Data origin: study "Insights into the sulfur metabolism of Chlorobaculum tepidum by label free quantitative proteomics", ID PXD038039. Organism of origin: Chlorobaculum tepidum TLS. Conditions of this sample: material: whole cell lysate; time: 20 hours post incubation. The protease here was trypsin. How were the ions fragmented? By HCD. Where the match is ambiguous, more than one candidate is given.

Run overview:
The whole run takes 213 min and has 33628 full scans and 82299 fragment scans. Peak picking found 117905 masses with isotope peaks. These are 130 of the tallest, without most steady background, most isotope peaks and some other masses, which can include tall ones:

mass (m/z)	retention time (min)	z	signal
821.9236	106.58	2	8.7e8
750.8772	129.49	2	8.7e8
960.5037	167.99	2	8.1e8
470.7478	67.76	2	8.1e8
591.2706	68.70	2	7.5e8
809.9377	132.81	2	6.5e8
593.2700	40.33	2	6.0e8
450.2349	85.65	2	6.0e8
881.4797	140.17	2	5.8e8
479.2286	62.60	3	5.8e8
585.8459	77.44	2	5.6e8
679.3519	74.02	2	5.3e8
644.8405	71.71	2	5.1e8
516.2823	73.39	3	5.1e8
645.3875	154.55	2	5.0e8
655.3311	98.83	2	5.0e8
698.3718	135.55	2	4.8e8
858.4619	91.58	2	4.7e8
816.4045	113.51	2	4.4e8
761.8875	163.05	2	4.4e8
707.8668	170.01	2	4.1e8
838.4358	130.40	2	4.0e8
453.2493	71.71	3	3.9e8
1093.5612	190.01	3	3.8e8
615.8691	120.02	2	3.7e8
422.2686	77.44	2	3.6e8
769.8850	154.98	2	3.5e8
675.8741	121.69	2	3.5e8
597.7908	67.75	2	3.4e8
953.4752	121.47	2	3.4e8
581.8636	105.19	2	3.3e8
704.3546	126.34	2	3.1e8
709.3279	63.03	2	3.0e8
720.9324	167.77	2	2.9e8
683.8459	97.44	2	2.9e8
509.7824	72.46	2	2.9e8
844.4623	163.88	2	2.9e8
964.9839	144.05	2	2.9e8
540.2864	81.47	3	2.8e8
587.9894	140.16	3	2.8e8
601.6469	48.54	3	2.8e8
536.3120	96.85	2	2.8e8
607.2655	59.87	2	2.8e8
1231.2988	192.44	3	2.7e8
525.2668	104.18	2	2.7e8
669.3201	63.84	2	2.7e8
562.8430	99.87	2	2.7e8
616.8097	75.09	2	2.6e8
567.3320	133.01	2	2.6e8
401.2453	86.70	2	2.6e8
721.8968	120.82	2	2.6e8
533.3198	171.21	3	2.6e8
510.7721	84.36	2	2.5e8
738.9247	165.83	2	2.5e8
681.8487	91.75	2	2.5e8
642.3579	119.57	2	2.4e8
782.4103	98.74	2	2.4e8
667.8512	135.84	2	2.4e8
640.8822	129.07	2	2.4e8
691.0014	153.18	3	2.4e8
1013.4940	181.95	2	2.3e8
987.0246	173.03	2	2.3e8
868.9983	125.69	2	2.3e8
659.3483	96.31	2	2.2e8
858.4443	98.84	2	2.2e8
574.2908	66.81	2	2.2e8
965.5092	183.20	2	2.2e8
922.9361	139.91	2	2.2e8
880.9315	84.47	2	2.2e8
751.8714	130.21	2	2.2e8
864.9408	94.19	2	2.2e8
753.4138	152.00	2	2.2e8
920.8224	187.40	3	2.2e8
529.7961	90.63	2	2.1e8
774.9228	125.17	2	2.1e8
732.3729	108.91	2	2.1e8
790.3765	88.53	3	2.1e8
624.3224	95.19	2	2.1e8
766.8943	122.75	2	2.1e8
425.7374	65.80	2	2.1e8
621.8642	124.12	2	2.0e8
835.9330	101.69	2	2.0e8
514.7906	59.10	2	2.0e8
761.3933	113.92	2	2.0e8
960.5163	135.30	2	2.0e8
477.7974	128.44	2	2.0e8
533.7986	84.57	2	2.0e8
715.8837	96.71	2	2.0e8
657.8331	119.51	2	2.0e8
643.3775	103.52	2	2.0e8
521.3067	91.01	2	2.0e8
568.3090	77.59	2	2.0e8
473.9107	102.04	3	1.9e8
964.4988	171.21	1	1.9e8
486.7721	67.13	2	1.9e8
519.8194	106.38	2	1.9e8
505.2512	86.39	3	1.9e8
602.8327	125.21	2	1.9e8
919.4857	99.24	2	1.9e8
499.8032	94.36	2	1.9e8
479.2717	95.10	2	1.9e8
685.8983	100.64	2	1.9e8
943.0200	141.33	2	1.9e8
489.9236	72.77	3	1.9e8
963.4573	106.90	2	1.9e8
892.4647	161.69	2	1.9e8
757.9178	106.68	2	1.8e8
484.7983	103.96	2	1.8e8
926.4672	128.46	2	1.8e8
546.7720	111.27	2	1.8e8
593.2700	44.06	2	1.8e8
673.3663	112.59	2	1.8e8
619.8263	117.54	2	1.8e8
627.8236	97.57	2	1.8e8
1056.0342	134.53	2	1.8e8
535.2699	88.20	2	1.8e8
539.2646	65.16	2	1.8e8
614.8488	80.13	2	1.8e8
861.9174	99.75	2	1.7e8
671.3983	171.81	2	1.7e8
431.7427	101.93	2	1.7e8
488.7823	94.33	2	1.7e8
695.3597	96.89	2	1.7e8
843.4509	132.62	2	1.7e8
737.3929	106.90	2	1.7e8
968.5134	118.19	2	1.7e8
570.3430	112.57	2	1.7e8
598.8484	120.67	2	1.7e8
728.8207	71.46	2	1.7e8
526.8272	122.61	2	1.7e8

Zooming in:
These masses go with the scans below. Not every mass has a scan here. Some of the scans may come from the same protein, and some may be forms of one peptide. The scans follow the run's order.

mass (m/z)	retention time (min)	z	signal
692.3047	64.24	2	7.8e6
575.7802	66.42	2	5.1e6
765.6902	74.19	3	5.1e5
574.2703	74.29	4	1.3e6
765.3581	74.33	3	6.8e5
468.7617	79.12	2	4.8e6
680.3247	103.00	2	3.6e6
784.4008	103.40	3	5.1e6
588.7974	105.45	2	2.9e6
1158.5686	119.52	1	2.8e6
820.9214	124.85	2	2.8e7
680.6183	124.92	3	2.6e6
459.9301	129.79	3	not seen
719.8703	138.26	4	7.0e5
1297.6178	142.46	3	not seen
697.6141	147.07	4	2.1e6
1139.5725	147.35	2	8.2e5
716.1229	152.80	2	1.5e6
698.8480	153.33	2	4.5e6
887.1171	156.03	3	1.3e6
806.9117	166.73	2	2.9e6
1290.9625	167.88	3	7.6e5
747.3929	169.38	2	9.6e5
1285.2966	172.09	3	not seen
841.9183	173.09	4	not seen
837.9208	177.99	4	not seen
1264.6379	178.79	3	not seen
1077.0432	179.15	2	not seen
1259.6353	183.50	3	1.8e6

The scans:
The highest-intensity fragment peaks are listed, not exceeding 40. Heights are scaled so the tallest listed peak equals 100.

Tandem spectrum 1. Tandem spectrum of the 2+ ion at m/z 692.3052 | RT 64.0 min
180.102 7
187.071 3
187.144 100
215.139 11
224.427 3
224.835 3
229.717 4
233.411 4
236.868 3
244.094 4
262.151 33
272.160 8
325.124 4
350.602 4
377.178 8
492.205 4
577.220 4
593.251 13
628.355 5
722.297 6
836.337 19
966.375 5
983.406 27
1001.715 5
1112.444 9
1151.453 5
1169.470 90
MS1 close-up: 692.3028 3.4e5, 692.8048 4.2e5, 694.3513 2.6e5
Peptide: TIGEFNETDDSR - confident, 99%
Source protein: Ferric siderophore receptor, putative, TonB receptor family (CT1953, Q8KB41)
Peak annotations: 262.151 [y(2)]; 377.178 [y(3)]; 492.205 [y(4)]; 593.251 [y(5)]; 722.297 [y(6)]; 836.337 [y(7)]; 983.406 [y(8)]; 1112.444 [y(9)]; 1169.470 [y(10)]; 215.139 [b(2)]; 272.160 [b(3)]; 966.375 [y(8)-NH3]; 1151.453 [y(10)-H2O]; 187.144 [a(2)]; 187.071 [internal GE]; 244.094 [internal NE]

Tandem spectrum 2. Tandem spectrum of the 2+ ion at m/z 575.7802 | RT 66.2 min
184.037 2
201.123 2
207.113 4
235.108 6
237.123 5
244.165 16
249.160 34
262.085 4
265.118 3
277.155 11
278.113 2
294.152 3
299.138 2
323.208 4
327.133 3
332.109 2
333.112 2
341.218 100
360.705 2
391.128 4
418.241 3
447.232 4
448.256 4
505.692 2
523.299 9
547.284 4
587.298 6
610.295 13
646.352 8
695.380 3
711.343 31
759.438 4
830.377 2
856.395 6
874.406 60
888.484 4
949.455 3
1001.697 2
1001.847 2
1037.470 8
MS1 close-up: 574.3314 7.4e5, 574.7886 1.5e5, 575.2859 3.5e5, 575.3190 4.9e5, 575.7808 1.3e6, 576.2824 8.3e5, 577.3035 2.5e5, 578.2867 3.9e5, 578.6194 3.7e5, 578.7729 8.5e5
Peptide: LYYTYNASR - confident, 99%
Source protein: Ferric siderophore receptor, putative, TonB receptor family (CT1953, Q8KB41)
Peak annotations: 447.232 [y(4)]; 610.295 [y(5)]; 711.343 [y(6)]; 874.406 [y(7)]; 1037.470 [y(8)]; 277.155 [b(2)]; 856.395 [y(7)-H2O]; 249.160 [a(2)]; 237.123 [internal YT-CO]; 265.118 [internal YT]; 278.113 [internal YN]; 299.138 [internal YY-CO]; 327.133 [internal YY]
Likely also present: M[+15.9949]NELVEAATR [z=2] - 262.085 [b(2)]; 391.128 [b(3)]; 418.241 [y(4)]; 547.284 [y(5)]; 646.352 [y(6)]; 759.438 [y(7)]; 888.484 [y(8)]

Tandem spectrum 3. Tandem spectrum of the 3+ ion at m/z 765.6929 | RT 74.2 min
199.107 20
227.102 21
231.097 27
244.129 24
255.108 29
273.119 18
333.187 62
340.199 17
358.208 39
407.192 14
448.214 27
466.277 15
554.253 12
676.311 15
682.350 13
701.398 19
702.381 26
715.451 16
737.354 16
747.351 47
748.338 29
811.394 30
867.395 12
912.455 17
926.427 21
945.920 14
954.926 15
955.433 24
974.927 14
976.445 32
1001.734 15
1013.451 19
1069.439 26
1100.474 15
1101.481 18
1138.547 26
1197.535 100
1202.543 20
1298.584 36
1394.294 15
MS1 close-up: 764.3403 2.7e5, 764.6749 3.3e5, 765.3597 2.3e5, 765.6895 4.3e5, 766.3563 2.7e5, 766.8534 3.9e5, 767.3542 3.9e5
Peptide: AGSGIGFYDKTPSSDESEYRK with an M+1 precursor - confident, 99%
Source protein: Ferric siderophore receptor, putative, TonB receptor family (CT1953, Q8KB41)
Peak annotations: 466.277 [y(3)]; 682.350 [y(5)]; 811.394 [y(6)]; 926.427 [y(7)]; 1013.451 [y(8)]; 1100.474 [y(9)]; 1197.535 [y(10)]; 1298.584 [y(11)]; 954.926 [y(16)^2]; 273.119 [b(4)]; 945.920 [y(16)-H2O^2]; 255.108 [b(4)-H2O]; 676.311 [b(14)-NH3^2]; 407.192 [internal YDK]; 955.433 [y(16)^2 13C]; 1101.481 [y(9) 13C]

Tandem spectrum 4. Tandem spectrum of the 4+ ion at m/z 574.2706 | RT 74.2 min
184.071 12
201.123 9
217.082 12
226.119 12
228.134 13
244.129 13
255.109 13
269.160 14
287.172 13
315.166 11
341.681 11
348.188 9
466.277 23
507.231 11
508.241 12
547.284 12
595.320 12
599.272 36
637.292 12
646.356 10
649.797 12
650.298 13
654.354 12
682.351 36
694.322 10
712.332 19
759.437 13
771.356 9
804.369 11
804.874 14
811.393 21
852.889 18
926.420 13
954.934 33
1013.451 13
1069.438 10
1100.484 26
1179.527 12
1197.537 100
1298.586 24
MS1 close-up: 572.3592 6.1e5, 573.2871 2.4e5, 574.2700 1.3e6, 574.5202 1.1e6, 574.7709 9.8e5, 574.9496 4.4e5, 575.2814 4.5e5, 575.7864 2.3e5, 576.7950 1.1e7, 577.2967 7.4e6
Peptide: AGSGIGFYDKTPSSDESEYRK - confident, 99%
Source protein: Ferric siderophore receptor, putative, TonB receptor family (CT1953, Q8KB41)
Peak annotations: 466.277 [y(3)]; 595.320 [y(4)]; 682.351 [y(5)]; 341.681 [y(5)^2]; 811.393 [y(6)]; 926.420 [y(7)]; 1013.451 [y(8)]; 507.231 [y(8)^2]; 1100.484 [y(9)]; 1197.537 [y(10)]; 599.272 [y(10)^2]; 1298.586 [y(11)]; 649.797 [y(11)^2]; 771.356 [y(13)^2]; 852.889 [y(14)^2]; 954.934 [y(16)^2]; 1179.527 [y(10)-H2O]; 255.109 [b(4)-H2O]; 217.082 [internal ES]; 228.134 [internal GIG]; 244.129 [internal DK]; 315.166 [internal GSGI]; 508.241 [internal YDKT]; 650.298 [y(11)^2 13C]

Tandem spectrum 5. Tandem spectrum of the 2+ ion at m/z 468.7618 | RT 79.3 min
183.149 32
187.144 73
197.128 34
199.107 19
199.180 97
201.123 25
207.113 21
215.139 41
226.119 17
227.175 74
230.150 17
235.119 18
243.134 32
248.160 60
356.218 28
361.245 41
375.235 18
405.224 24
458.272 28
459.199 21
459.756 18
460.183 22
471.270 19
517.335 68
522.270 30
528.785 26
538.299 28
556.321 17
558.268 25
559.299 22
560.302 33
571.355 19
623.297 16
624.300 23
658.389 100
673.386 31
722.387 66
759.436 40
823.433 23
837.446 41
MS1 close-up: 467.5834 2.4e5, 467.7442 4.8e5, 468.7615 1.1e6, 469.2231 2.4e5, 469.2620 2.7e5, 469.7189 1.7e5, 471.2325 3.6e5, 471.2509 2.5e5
Peptide: LTSLM[+15.9949]SLR - confident, 98%
Source protein: Ferric siderophore receptor, putative, TonB receptor family (CT1953, Q8KB41)
Peak annotations: 375.235 [y(3)]; 522.270 [y(4)]; 722.387 [y(6)]; 823.433 [y(7)]; 215.139 [b(2)]; 458.272 [y(4)-CH4SO]; 571.355 [y(5)-CH4SO]; 658.389 [y(6)-CH4SO]; 759.436 [y(7)-CH4SO]; 197.128 [b(2)-H2O]; 187.144 [a(2)]; 459.756 [precursor-H2O^2]

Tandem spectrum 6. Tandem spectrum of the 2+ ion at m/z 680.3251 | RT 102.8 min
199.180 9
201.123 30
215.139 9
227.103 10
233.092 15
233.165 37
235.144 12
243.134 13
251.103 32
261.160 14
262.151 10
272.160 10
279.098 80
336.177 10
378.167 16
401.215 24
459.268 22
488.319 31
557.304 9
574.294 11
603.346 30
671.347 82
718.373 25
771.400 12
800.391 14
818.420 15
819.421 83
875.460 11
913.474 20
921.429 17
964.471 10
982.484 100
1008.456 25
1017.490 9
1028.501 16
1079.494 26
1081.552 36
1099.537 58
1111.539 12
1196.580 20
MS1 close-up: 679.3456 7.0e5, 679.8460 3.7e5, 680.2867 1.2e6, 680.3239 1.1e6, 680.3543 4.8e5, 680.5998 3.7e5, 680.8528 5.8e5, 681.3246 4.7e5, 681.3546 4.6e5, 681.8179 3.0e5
Peptide: YDVYTDDLISR - confident, 99%
Source protein: Ferric siderophore receptor, putative, TonB receptor family (CT1953, Q8KB41)
Peak annotations: 262.151 [y(2)]; 488.319 [y(4)]; 603.346 [y(5)]; 718.373 [y(6)]; 819.421 [y(7)]; 982.484 [y(8)]; 1081.552 [y(9)]; 1196.580 [y(10)]; 279.098 [b(2)]; 378.167 [b(3)]; 964.471 [y(8)-H2O]; 251.103 [a(2)]; 201.123 [internal IS]
Likely also present: FIADLENGVPER [z=2] - 261.160 [b(2)]; 401.215 [y(3)]; 557.304 [y(5)]; 671.347 [y(6)]; 800.391 [y(7)]; 913.474 [y(8)]; 1028.501 [y(9)]; 1099.537 [y(10)]

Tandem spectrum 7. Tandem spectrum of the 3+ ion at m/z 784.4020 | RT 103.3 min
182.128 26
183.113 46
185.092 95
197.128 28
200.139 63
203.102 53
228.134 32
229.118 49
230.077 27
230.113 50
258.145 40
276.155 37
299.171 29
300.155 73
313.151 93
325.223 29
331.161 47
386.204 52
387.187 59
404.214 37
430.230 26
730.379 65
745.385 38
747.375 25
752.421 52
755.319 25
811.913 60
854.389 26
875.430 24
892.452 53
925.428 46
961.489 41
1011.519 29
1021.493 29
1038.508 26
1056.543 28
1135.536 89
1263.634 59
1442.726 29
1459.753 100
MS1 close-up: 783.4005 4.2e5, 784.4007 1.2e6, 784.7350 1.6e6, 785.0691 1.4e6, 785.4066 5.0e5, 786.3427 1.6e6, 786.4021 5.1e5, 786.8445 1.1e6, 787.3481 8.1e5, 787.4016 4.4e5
Peptide: TTQVAVEYPVKNEFNNIQEK - confident, 99%
Source protein: Ferric siderophore receptor, putative, TonB receptor family (CT1953, Q8KB41)
Peak annotations: 276.155 [y(2)]; 404.214 [y(3)]; 745.385 [y(6)]; 1021.493 [y(8)]; 1135.536 [y(9)]; 1263.634 [y(10)]; 811.913 [y(13)^2]; 961.489 [y(16)^2]; 203.102 [b(2)]; 331.161 [b(3)]; 430.230 [b(4)]; 1459.753 [b(13)]; 730.379 [b(13)^2]; 258.145 [y(2)-H2O]; 386.204 [y(3)-H2O]; 387.187 [y(3)-NH3]; 185.092 [b(2)-H2O]; 313.151 [b(3)-H2O]; 1442.726 [b(13)-NH3]; 197.128 [internal PV]; 200.139 [internal QV-CO]; 228.134 [internal QV]; 229.118 [internal VE]; 230.113 [internal TQ]; 299.171 [internal QVA]; 300.155 [internal AVE]; 325.223 [internal PVK]

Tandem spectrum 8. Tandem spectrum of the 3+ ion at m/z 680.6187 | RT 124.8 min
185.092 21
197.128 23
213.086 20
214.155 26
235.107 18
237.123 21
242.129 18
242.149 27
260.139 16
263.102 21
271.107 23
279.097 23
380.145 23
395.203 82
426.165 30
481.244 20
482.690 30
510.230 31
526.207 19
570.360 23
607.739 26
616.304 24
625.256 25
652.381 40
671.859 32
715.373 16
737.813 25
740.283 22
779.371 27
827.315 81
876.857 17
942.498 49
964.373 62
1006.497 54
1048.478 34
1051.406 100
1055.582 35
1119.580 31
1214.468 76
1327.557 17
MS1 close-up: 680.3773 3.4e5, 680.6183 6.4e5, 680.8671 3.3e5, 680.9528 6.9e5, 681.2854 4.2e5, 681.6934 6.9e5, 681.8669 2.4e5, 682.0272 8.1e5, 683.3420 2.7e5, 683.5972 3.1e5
Peptide: WTYDFLYSHSDDDGYR - confident, 99%
Source protein: Ferric siderophore receptor, putative, TonB receptor family (CT1953, Q8KB41)
Peak annotations: 395.203 [y(3)]; 510.230 [y(4)]; 625.256 [y(5)]; 740.283 [y(6)]; 827.315 [y(7)]; 964.373 [y(8)]; 482.690 [y(8)^2]; 1051.406 [y(9)]; 526.207 [y(9)^2]; 1214.468 [y(10)]; 607.739 [y(10)^2]; 1327.557 [y(11)]; 737.813 [y(12)^2]; 876.857 [y(14)^2]; 260.139 [a(2)]; 235.107 [internal DF-CO]; 263.102 [internal DF]; 279.097 [internal YD]; 380.145 [internal TYD]; 426.165 [internal YDF]

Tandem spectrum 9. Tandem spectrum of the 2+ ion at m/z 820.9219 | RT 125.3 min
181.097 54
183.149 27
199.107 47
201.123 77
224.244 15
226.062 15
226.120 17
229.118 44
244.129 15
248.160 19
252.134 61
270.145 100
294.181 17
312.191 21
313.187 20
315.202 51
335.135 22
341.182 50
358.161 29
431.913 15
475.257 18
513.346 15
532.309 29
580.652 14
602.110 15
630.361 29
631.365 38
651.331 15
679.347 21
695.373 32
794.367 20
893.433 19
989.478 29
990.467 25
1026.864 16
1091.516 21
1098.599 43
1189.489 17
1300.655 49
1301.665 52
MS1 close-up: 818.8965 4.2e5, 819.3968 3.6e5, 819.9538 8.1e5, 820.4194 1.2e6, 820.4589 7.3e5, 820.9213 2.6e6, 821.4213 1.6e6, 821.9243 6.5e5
Peptide: PTAAPLTYMYGNITK - confident, 99%
Source protein: Ferric siderophore receptor, putative, TonB receptor family (CT1953, Q8KB41)
Peak annotations: 248.160 [y(2)]; 532.309 [y(5)]; 695.373 [y(6)]; 989.478 [y(8)]; 1300.655 [y(11)]; 199.107 [b(2)]; 270.145 [b(3)]; 341.182 [b(4)]; 181.097 [b(2)-H2O]; 252.134 [b(3)-H2O]; 1091.516 [b(10)-H2O]; 313.187 [a(4)]; 226.120 [internal TAA-H2O]; 244.129 [internal TAA]; 294.181 [internal PLT-H2O]; 312.191 [internal PLT]; 335.135 [internal YGN]; 475.257 [internal PLTY]; 1301.665 [y(11) 13C]

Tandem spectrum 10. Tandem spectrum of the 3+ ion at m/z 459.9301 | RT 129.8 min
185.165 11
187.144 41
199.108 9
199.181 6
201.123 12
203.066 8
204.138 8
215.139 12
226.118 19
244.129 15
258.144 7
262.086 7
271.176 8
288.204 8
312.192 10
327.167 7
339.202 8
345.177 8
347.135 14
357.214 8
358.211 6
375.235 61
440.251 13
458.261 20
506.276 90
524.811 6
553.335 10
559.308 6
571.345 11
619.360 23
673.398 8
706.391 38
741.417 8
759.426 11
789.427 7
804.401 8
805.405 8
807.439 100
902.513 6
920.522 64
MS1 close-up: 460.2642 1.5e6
Peptide: ITDKLTSLMSLR - confident, 99%
Source protein: Ferric siderophore receptor, putative, TonB receptor family (CT1953, Q8KB41)
Peak annotations: 288.204 [y(2)]; 375.235 [y(3)]; 506.276 [y(4)]; 619.360 [y(5)]; 706.391 [y(6)]; 807.439 [y(7)]; 920.522 [y(8)]; 524.811 [y(9)^2]; 215.139 [b(2)]; 458.261 [b(4)]; 571.345 [b(5)]; 759.426 [b(7)]; 271.176 [y(2)-NH3]; 358.211 [y(3)-NH3]; 789.427 [y(7)-H2O]; 902.513 [y(8)-H2O]; 440.251 [b(4)-H2O]; 553.335 [b(5)-H2O]; 741.417 [b(7)-H2O]; 187.144 [a(2)]; 201.123 [internal SL]; 244.129 [internal DK]; 327.167 [internal TDK-H2O]; 345.177 [internal TDK]; 357.214 [internal DKL]

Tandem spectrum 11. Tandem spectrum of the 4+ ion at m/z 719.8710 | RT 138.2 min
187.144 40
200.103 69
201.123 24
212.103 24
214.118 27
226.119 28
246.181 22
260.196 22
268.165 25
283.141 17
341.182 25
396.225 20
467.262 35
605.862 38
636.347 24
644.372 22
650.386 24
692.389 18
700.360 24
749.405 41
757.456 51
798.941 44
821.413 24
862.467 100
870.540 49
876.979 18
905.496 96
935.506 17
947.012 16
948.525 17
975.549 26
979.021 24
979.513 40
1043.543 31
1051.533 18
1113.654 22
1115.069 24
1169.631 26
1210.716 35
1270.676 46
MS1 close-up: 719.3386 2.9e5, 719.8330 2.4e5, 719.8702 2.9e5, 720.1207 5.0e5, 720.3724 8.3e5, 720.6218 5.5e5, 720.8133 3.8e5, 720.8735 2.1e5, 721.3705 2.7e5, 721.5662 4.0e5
Peptide: GAAATLYGSGAM[+15.9949]GGVVNITGHLPDKFEVK - confident, 99%
Source protein: Ferric siderophore receptor, putative, TonB receptor family (CT1953, Q8KB41)
Peak annotations: 246.181 [y(2)]; 650.386 [y(5)]; 862.467 [y(7)]; 975.549 [y(8)]; 1169.631 [y(10)]; 1270.676 [y(11)]; 692.389 [y(12)^2]; 749.405 [y(13)^2]; 798.941 [y(14)^2]; 876.979 [y(16)^2]; 905.496 [y(17)^2]; 979.021 [y(18)^2]; 1115.069 [y(22)^2]; 200.103 [b(3)]; 947.012 [y(18)-CH4SO^2]; 467.262 [b(6)-H2O]; 214.118 [internal VN]; 341.182 [internal PDK]

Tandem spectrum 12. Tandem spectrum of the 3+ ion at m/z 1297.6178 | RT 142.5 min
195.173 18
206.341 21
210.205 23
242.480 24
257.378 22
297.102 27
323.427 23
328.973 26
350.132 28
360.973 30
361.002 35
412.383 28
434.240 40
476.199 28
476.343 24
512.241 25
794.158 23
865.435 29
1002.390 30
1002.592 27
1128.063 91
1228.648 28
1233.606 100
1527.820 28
Peptide: SFDASTATATELNNPDPEWLPYRPEHTASASVTWK with an M+1 precursor - possible, 60%; alternatively another sequence or form - possible, 40%
Source protein: Ferric siderophore receptor, putative, TonB receptor family (CT1953, Q8KB41), if the peptide is right
Peak annotations: 434.240 [y(3)]; 865.435 [y(15)^2]; 1128.063 [y(19)^2]; 350.132 [b(3)]

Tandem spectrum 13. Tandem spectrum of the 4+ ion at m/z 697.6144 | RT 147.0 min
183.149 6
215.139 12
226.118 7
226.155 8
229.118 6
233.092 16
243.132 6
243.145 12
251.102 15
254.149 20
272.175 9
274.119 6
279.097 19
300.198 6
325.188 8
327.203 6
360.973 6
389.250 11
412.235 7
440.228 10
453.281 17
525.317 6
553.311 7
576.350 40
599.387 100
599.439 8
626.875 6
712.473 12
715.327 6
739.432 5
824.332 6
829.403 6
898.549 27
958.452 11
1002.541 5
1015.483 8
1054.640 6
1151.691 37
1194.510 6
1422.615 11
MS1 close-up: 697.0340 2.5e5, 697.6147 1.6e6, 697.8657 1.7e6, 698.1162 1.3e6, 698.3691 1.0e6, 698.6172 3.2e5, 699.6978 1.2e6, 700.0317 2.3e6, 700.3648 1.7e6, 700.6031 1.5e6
Peptide: YDWSGVNKDEVEITPGVWIPINKK - probable, 90%
Source protein: Ferric siderophore receptor, putative, TonB receptor family (CT1953, Q8KB41)
Peak annotations: 389.250 [y(3)]; 599.387 [y(5)]; 300.198 [y(5)^2]; 712.473 [y(6)]; 898.549 [y(7)]; 1054.640 [y(9)]; 1151.691 [y(10)]; 576.350 [y(10)^2]; 626.875 [y(11)^2]; 279.097 [b(2)]; 1194.510 [b(10)]; 1422.615 [b(12)]; 251.102 [a(2)]; 215.139 [internal IT]; 229.118 [internal EV]; 243.132 [internal EI]; 243.145 [internal NK]; 254.149 [internal PGV]; 274.119 [internal WS]; 325.188 [internal PIN]; 440.228 [internal PGVW]; 453.281 [internal PINK]; 553.311 [internal PGVWI]

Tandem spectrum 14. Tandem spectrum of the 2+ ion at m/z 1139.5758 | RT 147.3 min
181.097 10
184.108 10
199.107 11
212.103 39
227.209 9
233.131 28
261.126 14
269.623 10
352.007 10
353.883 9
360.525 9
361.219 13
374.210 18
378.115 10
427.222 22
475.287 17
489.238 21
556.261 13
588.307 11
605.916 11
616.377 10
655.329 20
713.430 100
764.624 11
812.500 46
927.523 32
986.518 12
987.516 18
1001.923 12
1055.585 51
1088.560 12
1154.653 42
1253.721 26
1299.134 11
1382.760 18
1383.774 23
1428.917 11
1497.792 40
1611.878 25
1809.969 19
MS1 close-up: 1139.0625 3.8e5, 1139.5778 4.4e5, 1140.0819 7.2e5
Peptide: EEPNPTLDEVVQDVPGVVVSR - probable, 90%
Source protein: Ferric siderophore receptor, putative, TonB receptor family (CT1953, Q8KB41)
Peak annotations: 361.219 [y(3)]; 616.377 [y(6)]; 713.430 [y(7)]; 812.500 [y(8)]; 927.523 [y(9)]; 1055.585 [y(10)]; 1154.653 [y(11)]; 1253.721 [y(12)]; 1382.760 [y(13)]; 1497.792 [y(14)]; 181.097 [internal PT-H2O]; 184.108 [internal PN-CO]; 199.107 [internal PT]; 212.103 [internal PN]; 427.222 [internal PTLD]; 556.261 [internal PTLDE]; 655.329 [internal PTLDEV]; 1383.774 [y(13) 13C]
Likely also present: M[+15.9949]ILDVETDGSITPDDAISLAGK [z=2] - 261.126 [b(2)]; 374.210 [b(3)]; 475.287 [y(5)]; 489.238 [b(4)]; 588.307 [b(5)]; 986.518 [y(10)]

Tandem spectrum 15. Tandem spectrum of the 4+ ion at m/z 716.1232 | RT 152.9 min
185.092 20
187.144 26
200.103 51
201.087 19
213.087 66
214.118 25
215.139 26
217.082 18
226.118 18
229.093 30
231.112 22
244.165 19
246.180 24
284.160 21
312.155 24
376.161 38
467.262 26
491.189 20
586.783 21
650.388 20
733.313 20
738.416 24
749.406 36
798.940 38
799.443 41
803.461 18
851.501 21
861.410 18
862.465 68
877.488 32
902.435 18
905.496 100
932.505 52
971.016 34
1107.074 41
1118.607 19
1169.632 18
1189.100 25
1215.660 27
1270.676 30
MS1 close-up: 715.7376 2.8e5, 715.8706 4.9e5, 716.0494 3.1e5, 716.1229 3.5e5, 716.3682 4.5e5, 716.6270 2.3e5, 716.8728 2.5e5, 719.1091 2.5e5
Peptide: GAAATLYGSGAMGGVVNITGHLPDKFEVK with an M+1 precursor - probable, 90%
Source protein: Ferric siderophore receptor, putative, TonB receptor family (CT1953, Q8KB41)
Peak annotations: 246.180 [y(2)]; 650.388 [y(5)]; 862.465 [y(7)]; 1169.632 [y(10)]; 1270.676 [y(11)]; 749.406 [y(13)^2]; 798.940 [y(14)^2]; 905.496 [y(17)^2]; 971.016 [y(18)^2]; 1107.074 [y(22)^2]; 200.103 [b(3)]; 467.262 [b(6)-H2O]; 902.435 [b(11)-H2O]; 185.092 [internal PD-CO]; 187.144 [internal TL-CO]; 213.087 [internal PD]; 214.118 [internal VN]; 215.139 [internal TL]; 799.443 [y(14)^2 13C]

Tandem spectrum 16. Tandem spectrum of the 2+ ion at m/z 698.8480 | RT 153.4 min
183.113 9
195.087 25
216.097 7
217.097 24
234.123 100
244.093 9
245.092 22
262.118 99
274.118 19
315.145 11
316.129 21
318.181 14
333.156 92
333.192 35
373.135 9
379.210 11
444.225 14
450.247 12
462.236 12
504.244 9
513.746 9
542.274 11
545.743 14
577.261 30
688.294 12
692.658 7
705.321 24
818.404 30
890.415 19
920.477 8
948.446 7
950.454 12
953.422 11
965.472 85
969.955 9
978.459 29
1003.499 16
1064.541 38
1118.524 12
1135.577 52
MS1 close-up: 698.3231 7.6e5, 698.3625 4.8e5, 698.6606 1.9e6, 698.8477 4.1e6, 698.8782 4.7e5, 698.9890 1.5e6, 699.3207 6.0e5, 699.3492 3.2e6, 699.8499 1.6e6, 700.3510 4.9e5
Peptide: NFAVFLQDEWK - confident, 99%
Source protein: Ferric siderophore receptor, putative, TonB receptor family (CT1953, Q8KB41)
Peak annotations: 333.192 [y(2)]; 462.236 [y(3)]; 577.261 [y(4)]; 705.321 [y(5)]; 818.404 [y(6)]; 965.472 [y(7)]; 1064.541 [y(8)]; 1135.577 [y(9)]; 262.118 [b(2)]; 333.156 [b(3)]; 444.225 [y(3)-H2O]; 688.294 [y(5)-NH3]; 948.446 [y(7)-NH3]; 245.092 [b(2)-NH3]; 315.145 [b(3)-H2O]; 316.129 [b(3)-NH3]; 234.123 [a(2)]; 216.097 [internal QD-CO]; 244.093 [internal QD]; 318.181 [internal FAV]; 373.135 [internal QDE]; 504.244 [internal FLQD]

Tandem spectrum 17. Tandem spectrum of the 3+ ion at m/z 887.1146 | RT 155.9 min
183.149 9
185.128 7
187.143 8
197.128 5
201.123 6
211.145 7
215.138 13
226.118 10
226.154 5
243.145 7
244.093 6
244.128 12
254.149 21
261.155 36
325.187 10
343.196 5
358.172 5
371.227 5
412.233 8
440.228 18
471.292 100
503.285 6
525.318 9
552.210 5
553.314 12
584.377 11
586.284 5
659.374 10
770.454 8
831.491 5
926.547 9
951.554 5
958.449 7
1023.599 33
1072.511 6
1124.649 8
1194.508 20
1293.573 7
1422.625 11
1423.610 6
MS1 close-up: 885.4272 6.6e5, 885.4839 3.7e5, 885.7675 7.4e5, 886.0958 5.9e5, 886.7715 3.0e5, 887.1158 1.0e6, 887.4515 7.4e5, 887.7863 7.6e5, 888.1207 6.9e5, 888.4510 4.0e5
Relative to scan 13, the neutral mass is about 128.11 Da lighter. Recurring here: that scan's b(10) and b(12). Shifted by that mass: scan 13's y(5) to 471.292 (y(4) here), y(6) to 584.377 (y(5) here), y(7) to 770.454 (y(6) here), y(9) to 926.547 (y(8) here), y(10) to 1023.599 (y(9) here).
Peptide: YDWSGVNKDEVEITPGVWIPINK - confident, 99%
Source protein: Ferric siderophore receptor, putative, TonB receptor family (CT1953, Q8KB41)
Peak annotations: 261.155 [y(2)]; 471.292 [y(4)]; 584.377 [y(5)]; 770.454 [y(6)]; 926.547 [y(8)]; 1023.599 [y(9)]; 1124.649 [y(10)]; 552.210 [b(4)]; 1194.508 [b(10)]; 1293.573 [b(11)]; 1422.625 [b(12)]; 243.145 [y(2)-H2O]; 244.128 [y(2)-NH3]; 183.149 [internal IP-CO]; 187.143 [internal IT-CO]; 197.128 [internal IT-H2O]; 211.145 [internal IP]; 215.138 [internal IT]; 254.149 [internal PGV]; 325.187 [internal PIN]; 358.172 [internal NKD]; 440.228 [internal PGVW]; 553.314 [internal PGVWI]

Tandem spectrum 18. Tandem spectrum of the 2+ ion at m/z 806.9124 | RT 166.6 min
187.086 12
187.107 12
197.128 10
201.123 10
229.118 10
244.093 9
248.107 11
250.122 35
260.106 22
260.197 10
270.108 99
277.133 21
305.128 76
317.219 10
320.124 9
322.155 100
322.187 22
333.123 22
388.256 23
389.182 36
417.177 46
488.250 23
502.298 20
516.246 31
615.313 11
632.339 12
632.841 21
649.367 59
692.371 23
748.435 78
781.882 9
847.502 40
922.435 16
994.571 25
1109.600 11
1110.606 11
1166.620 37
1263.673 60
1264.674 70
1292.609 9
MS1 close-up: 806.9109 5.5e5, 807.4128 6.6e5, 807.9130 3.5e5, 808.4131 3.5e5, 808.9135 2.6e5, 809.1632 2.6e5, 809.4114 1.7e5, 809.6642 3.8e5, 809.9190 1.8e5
Peptide: WYPGDFVVFNAGLK - confident, 99%
Source protein: Ferric siderophore receptor, putative, TonB receptor family (CT1953, Q8KB41)
Peak annotations: 260.197 [y(2)]; 317.219 [y(3)]; 388.256 [y(4)]; 502.298 [y(5)]; 649.367 [y(6)]; 748.435 [y(7)]; 847.502 [y(8)]; 994.571 [y(9)]; 1109.600 [y(10)]; 1166.620 [y(11)]; 1263.673 [y(12)]; 632.339 [y(12)^2]; 322.155 [a(2)]; 270.108 [internal PGD]; 320.124 [internal GDF]; 417.177 [internal PGDF]; 516.246 [internal PGDFV]; 615.313 [internal PGDFVV]; 1110.606 [y(10) 13C]; 1264.674 [y(12) 13C]

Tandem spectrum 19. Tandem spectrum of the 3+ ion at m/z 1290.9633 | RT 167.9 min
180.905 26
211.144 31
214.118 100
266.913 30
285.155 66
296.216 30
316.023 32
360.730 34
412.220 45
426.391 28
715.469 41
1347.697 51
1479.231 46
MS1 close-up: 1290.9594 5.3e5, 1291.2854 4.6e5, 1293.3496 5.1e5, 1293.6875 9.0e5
Peptide: VNAFYDGFPINSPDSGEIVWQSVNM[+15.9949]NAADKVEVLK with an M+1 precursor - unlikely, 35%; alternatively VNAFYDGFPIN[+0.9840]SPDSGEIVWQSVNM[+15.9949]NAADKVEVLK - unlikely, 15%; alternatively another sequence or form - possible, 50%
Source protein: Ferric siderophore receptor, putative, TonB receptor family (CT1953, Q8KB41), if the peptide is right
Peak annotations under the best match: 715.469 [y(6)]; 1347.697 [y(12)]; 214.118 [b(2)]; 285.155 [b(3)]; 211.144 [internal PI]; 412.220 [internal PINS]

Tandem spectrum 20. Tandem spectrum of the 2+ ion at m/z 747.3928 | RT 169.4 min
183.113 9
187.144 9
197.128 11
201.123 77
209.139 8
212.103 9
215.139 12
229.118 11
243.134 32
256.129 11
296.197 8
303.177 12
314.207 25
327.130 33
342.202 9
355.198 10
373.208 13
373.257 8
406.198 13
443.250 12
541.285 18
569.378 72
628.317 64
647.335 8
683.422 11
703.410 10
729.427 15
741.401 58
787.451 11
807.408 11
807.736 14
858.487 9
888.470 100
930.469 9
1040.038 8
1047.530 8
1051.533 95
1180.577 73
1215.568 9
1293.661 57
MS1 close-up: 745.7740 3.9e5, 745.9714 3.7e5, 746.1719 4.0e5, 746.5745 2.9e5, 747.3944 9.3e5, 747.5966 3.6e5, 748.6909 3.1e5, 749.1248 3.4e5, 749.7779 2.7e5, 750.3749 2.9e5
Peptide: no reliable match

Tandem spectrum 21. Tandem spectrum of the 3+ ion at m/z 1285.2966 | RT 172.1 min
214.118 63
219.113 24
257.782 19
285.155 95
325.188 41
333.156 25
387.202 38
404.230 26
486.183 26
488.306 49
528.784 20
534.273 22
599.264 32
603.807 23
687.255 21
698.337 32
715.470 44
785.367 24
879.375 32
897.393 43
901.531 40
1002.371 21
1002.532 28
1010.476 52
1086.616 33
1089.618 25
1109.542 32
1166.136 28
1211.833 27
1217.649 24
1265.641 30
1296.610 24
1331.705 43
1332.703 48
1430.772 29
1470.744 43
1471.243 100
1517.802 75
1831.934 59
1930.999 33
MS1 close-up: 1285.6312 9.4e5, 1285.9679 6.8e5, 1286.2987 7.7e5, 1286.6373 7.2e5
Peptide: VNAFYDGFPINSPDSGEIVWQSVNMNAADKVEVLK - probable, 90%
Source protein: Ferric siderophore receptor, putative, TonB receptor family (CT1953, Q8KB41)
Peak annotations: 488.306 [y(4)]; 715.470 [y(6)]; 901.531 [y(8)]; 1086.616 [y(10)]; 1217.649 [y(11)]; 1331.705 [y(12)]; 1430.772 [y(13)]; 1517.802 [y(14)]; 1831.934 [y(16)]; 1930.999 [y(17)]; 1470.744 [y(27)^2]; 214.118 [b(2)]; 285.155 [b(3)]; 219.113 [internal AF]; 325.188 [internal PIN]; 333.156 [internal NAF]; 486.183 [internal PDSGE]; 599.264 [internal PDSGEI]; 1332.703 [y(12) 13C]; 1471.243 [y(27)^2 13C]

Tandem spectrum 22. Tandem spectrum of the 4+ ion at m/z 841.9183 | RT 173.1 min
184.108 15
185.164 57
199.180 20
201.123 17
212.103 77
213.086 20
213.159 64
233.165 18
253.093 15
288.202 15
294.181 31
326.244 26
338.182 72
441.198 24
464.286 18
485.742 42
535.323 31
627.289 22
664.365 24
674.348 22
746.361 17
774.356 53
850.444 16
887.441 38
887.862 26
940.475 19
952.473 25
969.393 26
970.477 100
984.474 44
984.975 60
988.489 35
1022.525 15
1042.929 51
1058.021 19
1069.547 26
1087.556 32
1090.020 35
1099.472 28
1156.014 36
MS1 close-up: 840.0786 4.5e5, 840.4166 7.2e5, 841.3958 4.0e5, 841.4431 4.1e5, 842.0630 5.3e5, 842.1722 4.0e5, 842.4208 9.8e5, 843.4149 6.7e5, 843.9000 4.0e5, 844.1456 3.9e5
Peptide: FVHDAGFLTVVPNPDLDKETM[+15.9949]TAWEAGIFK - probable, 90%
Source protein: Ferric siderophore receptor, putative, TonB receptor family (CT1953, Q8KB41)
Peak annotations: 294.181 [y(2)]; 464.286 [y(4)]; 535.323 [y(5)]; 664.365 [y(6)]; 850.444 [y(7)]; 1022.525 [y(9)]; 984.474 [y(17)^2]; 1090.020 [y(19)^2]; 627.289 [b(6)]; 774.356 [b(7)]; 887.441 [b(8)]; 988.489 [b(9)]; 1087.556 [b(10)]; 952.473 [y(17)-CH4SO^2]; 1058.021 [y(19)-CH4SO^2]; 970.477 [b(9)-H2O]; 485.742 [b(9)-H2O^2]; 1069.547 [b(10)-H2O]; 746.361 [a(7)]; 184.108 [internal PN-CO]; 201.123 [internal TV]; 212.103 [internal PN]; 213.086 [internal PD]; 253.093 [internal HD]; 441.198 [internal PDLD]; 984.975 [y(17)^2 13C]

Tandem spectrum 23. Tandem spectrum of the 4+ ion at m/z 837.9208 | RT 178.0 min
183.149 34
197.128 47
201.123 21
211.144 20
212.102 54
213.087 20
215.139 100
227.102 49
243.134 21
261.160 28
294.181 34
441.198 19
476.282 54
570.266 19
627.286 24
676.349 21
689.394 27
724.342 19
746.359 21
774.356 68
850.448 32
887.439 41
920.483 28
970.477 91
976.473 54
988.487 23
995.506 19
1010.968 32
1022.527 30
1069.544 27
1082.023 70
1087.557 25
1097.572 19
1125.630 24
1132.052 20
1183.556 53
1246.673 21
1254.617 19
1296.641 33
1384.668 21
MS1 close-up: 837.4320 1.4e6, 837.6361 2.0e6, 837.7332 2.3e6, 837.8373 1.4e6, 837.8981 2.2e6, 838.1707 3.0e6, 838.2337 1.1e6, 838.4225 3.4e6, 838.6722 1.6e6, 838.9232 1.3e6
Against scan 22, the neutral mass is about 15.99 Da lighter. Shared peaks include that scan's b(6), b(7), b(8), b(9), b(10), y(2), y(7) and y(9). Moved by the same mass, divided by the ion's charge: scan 22's y(17)^2 to 976.473, y(19)^2 to 1082.023.
Peptide: FVHDAGFLTVVPNPDLDKETMTAWEAGIFK - probable, 90%
Source protein: Ferric siderophore receptor, putative, TonB receptor family (CT1953, Q8KB41)
Peak annotations: 294.181 [y(2)]; 850.448 [y(7)]; 1022.527 [y(9)]; 1254.617 [y(11)]; 976.473 [y(17)^2]; 1082.023 [y(19)^2]; 570.266 [b(5)]; 627.286 [b(6)]; 774.356 [b(7)]; 887.439 [b(8)]; 988.487 [b(9)]; 1087.557 [b(10)]; 970.477 [b(9)-H2O]; 1069.544 [b(10)-H2O]; 746.359 [a(7)]; 197.128 [internal VP]; 201.123 [internal TV]; 212.102 [internal PN]; 213.087 [internal PD]; 215.139 [internal LT]; 261.160 [internal FL]; 441.198 [internal PDLD]

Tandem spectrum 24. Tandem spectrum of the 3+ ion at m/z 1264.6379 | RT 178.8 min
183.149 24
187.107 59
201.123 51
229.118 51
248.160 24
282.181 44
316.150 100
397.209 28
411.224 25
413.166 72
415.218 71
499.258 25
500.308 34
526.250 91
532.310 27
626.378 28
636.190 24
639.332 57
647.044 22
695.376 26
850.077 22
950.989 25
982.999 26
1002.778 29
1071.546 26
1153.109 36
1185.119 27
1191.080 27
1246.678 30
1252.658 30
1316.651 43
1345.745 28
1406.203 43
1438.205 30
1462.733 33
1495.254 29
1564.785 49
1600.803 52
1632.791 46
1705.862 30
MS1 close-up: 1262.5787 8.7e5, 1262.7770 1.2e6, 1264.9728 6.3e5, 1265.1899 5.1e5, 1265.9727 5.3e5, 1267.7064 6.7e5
Peptide: VSLDIAGFINNYDNLIESRPTAAPLTYM[+15.9949]YGNITK with an M+1 precursor - likely, 65%; alternatively VSLDIAGFIN[+0.9840]NYDNLIESRPTAAPLTYM[+15.9949]YGNITK - unlikely, 10%; alternatively VSLDIAGFINN[+0.9840]YDNLIESRPTAAPLTYM[+15.9949]YGNITK - unlikely, 10%; alternatively another sequence or form - unlikely, 15%
Source protein: Ferric siderophore receptor, putative, TonB receptor family (CT1953, Q8KB41)
Peak annotations under the best match: 248.160 [y(2)]; 532.310 [y(5)]; 695.376 [y(6)]; 1316.651 [y(11)]; 1071.546 [y(19)^2]; 1185.119 [y(21)^2]; 1438.205 [y(25)^2]; 187.107 [b(2)]; 415.218 [b(4)]; 1252.658 [y(11)-CH4SO]; 1153.109 [y(21)-CH4SO^2]; 1406.203 [y(25)-CH4SO^2]; 282.181 [b(3)-H2O]; 397.209 [b(4)-H2O]; 1632.791 [b(15)-NH3]; 316.150 [internal SLD]

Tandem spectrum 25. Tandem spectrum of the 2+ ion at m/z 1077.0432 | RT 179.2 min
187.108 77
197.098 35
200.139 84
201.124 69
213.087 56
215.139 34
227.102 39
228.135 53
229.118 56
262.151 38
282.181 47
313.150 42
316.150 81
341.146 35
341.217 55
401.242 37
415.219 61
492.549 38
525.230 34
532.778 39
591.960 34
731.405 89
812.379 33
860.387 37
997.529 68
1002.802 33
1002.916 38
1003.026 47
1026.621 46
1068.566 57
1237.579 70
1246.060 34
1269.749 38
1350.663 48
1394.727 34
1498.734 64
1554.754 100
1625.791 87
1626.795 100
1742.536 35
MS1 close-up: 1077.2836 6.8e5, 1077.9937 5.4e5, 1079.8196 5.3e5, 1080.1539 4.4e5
Peptide: VSLDIAGFINNYDNLIESR - probable, 90%
Source protein: Ferric siderophore receptor, putative, TonB receptor family (CT1953, Q8KB41)
Peak annotations: 262.151 [y(2)]; 731.405 [y(6)]; 1237.579 [y(10)]; 1350.663 [y(11)]; 1554.754 [y(13)]; 1625.791 [y(14)]; 187.108 [b(2)]; 415.219 [b(4)]; 282.181 [b(3)-H2O]; 316.150 [internal SLD]; 341.217 [internal NLI]; 1626.795 [y(14) 13C]

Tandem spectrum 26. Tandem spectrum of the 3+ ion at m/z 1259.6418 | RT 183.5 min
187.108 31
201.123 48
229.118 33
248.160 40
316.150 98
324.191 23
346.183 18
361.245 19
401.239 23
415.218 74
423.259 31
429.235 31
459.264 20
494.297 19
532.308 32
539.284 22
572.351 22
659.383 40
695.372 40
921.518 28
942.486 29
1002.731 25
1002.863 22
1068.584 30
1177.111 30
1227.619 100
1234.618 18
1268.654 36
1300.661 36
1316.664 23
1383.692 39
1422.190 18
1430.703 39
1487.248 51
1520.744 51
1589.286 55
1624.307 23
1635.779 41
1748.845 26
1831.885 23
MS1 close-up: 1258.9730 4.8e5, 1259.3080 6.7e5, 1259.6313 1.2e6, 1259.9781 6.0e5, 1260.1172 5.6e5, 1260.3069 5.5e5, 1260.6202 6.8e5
Peptide: VSLDIAGFIN[+0.9840]NYDNLIESRPTAAPLTYMYGNITK with an M+1 precursor - unlikely, 35%; alternatively VSLDIAGFINN[+0.9840]YDNLIESRPTAAPLTYMYGNITK with an M+1 precursor - unlikely, 30%; alternatively VSLDIAGFINNYDNLIESRPTAAPLTYMYGNITK with an M+2 precursor - unlikely, 20%
Source protein: Ferric siderophore receptor, putative, TonB receptor family (CT1953, Q8KB41)
Peak annotations under the best match: 248.160 [y(2)]; 361.245 [y(3)]; 532.308 [y(5)]; 695.372 [y(6)]; 1300.661 [y(11)]; 942.486 [y(17)^2]; 1177.111 [y(21)^2]; 1234.618 [y(22)^2]; 1430.703 [y(25)^2]; 1487.248 [y(26)^2]; 1589.286 [y(28)^2]; 187.108 [b(2)]; 415.218 [b(4)]; 1422.190 [y(25)-NH3^2]; 316.150 [internal SLD]; 429.235 [internal SLDI]

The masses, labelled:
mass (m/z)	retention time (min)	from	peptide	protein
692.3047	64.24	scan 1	TIGEFNETDDSR	Ferric siderophore receptor, putative, TonB receptor family (Q8KB41)
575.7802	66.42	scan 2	LYYTYNASR	Ferric siderophore receptor, putative, TonB receptor family (Q8KB41)
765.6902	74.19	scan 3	AGSGIGFYDKTPSSDESEYRK with an M+1 precursor	Ferric siderophore receptor, putative, TonB receptor family (Q8KB41)
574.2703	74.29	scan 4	AGSGIGFYDKTPSSDESEYRK	Ferric siderophore receptor, putative, TonB receptor family (Q8KB41)
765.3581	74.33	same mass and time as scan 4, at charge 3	AGSGIGFYDKTPSSDESEYRK	Ferric siderophore receptor, putative, TonB receptor family (Q8KB41)
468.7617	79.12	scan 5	LTSLM[+15.9949]SLR	Ferric siderophore receptor, putative, TonB receptor family (Q8KB41)
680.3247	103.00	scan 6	YDVYTDDLISR	Ferric siderophore receptor, putative, TonB receptor family (Q8KB41)
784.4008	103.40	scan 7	TTQVAVEYPVKNEFNNIQEK	Ferric siderophore receptor, putative, TonB receptor family (Q8KB41)
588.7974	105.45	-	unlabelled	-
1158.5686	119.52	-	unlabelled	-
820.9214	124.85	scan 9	PTAAPLTYMYGNITK	Ferric siderophore receptor, putative, TonB receptor family (Q8KB41)
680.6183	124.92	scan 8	WTYDFLYSHSDDDGYR	Ferric siderophore receptor, putative, TonB receptor family (Q8KB41)
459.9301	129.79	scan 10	ITDKLTSLMSLR	Ferric siderophore receptor, putative, TonB receptor family (Q8KB41)
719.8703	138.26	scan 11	GAAATLYGSGAM[+15.9949]GGVVNITGHLPDKFEVK	Ferric siderophore receptor, putative, TonB receptor family (Q8KB41)
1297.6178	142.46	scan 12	SFDASTATATELNNPDPEWLPYRPEHTASASVTWK with an M+1 precursor (uncertain)	Ferric siderophore receptor, putative, TonB receptor family (Q8KB41), if the peptide is right
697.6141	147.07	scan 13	YDWSGVNKDEVEITPGVWIPINKK	Ferric siderophore receptor, putative, TonB receptor family (Q8KB41)
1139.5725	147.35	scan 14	EEPNPTLDEVVQDVPGVVVSR	Ferric siderophore receptor, putative, TonB receptor family (Q8KB41)
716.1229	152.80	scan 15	GAAATLYGSGAMGGVVNITGHLPDKFEVK with an M+1 precursor	Ferric siderophore receptor, putative, TonB receptor family (Q8KB41)
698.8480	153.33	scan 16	NFAVFLQDEWK	Ferric siderophore receptor, putative, TonB receptor family (Q8KB41)
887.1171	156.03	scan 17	YDWSGVNKDEVEITPGVWIPINK	Ferric siderophore receptor, putative, TonB receptor family (Q8KB41)
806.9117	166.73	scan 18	WYPGDFVVFNAGLK	Ferric siderophore receptor, putative, TonB receptor family (Q8KB41)
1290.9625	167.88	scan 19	VNAFYDGFPINSPDSGEIVWQSVNM[+15.9949]NAADKVEVLK with an M+1 precursor (only a guess)	Ferric siderophore receptor, putative, TonB receptor family (Q8KB41), if the peptide is right
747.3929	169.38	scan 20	unlabelled	-
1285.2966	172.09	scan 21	VNAFYDGFPINSPDSGEIVWQSVNMNAADKVEVLK	Ferric siderophore receptor, putative, TonB receptor family (Q8KB41)
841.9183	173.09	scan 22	FVHDAGFLTVVPNPDLDKETM[+15.9949]TAWEAGIFK	Ferric siderophore receptor, putative, TonB receptor family (Q8KB41)
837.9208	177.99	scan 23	FVHDAGFLTVVPNPDLDKETMTAWEAGIFK	Ferric siderophore receptor, putative, TonB receptor family (Q8KB41)
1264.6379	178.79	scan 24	VSLDIAGFINNYDNLIESRPTAAPLTYM[+15.9949]YGNITK with an M+1 precursor (uncertain)	Ferric siderophore receptor, putative, TonB receptor family (Q8KB41)
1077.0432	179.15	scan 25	VSLDIAGFINNYDNLIESR	Ferric siderophore receptor, putative, TonB receptor family (Q8KB41)
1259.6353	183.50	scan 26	VSLDIAGFIN[+0.9840]NYDNLIESRPTAAPLTYMYGNITK with an M+1 precursor (uncertain)	Ferric siderophore receptor, putative, TonB receptor family (Q8KB41)

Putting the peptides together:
- Scans 1, 2, 3, 4, 5, 6, 7, 8, 9, 10, 11, 13, 14, 15, 16, 17, 18, 21, 22, 23, 24, 25 and 26: 19 peptides of Ferric siderophore receptor, putative, TonB receptor family (CT1953, Q8KB41). These scans cover residues 151-171, 197-281, 301-316, 419-429, 452-460, 479-490, 520-586, 624-653, 659-692 and 789-802 of its 844 residues. Scans 12 and 19 may belong here too.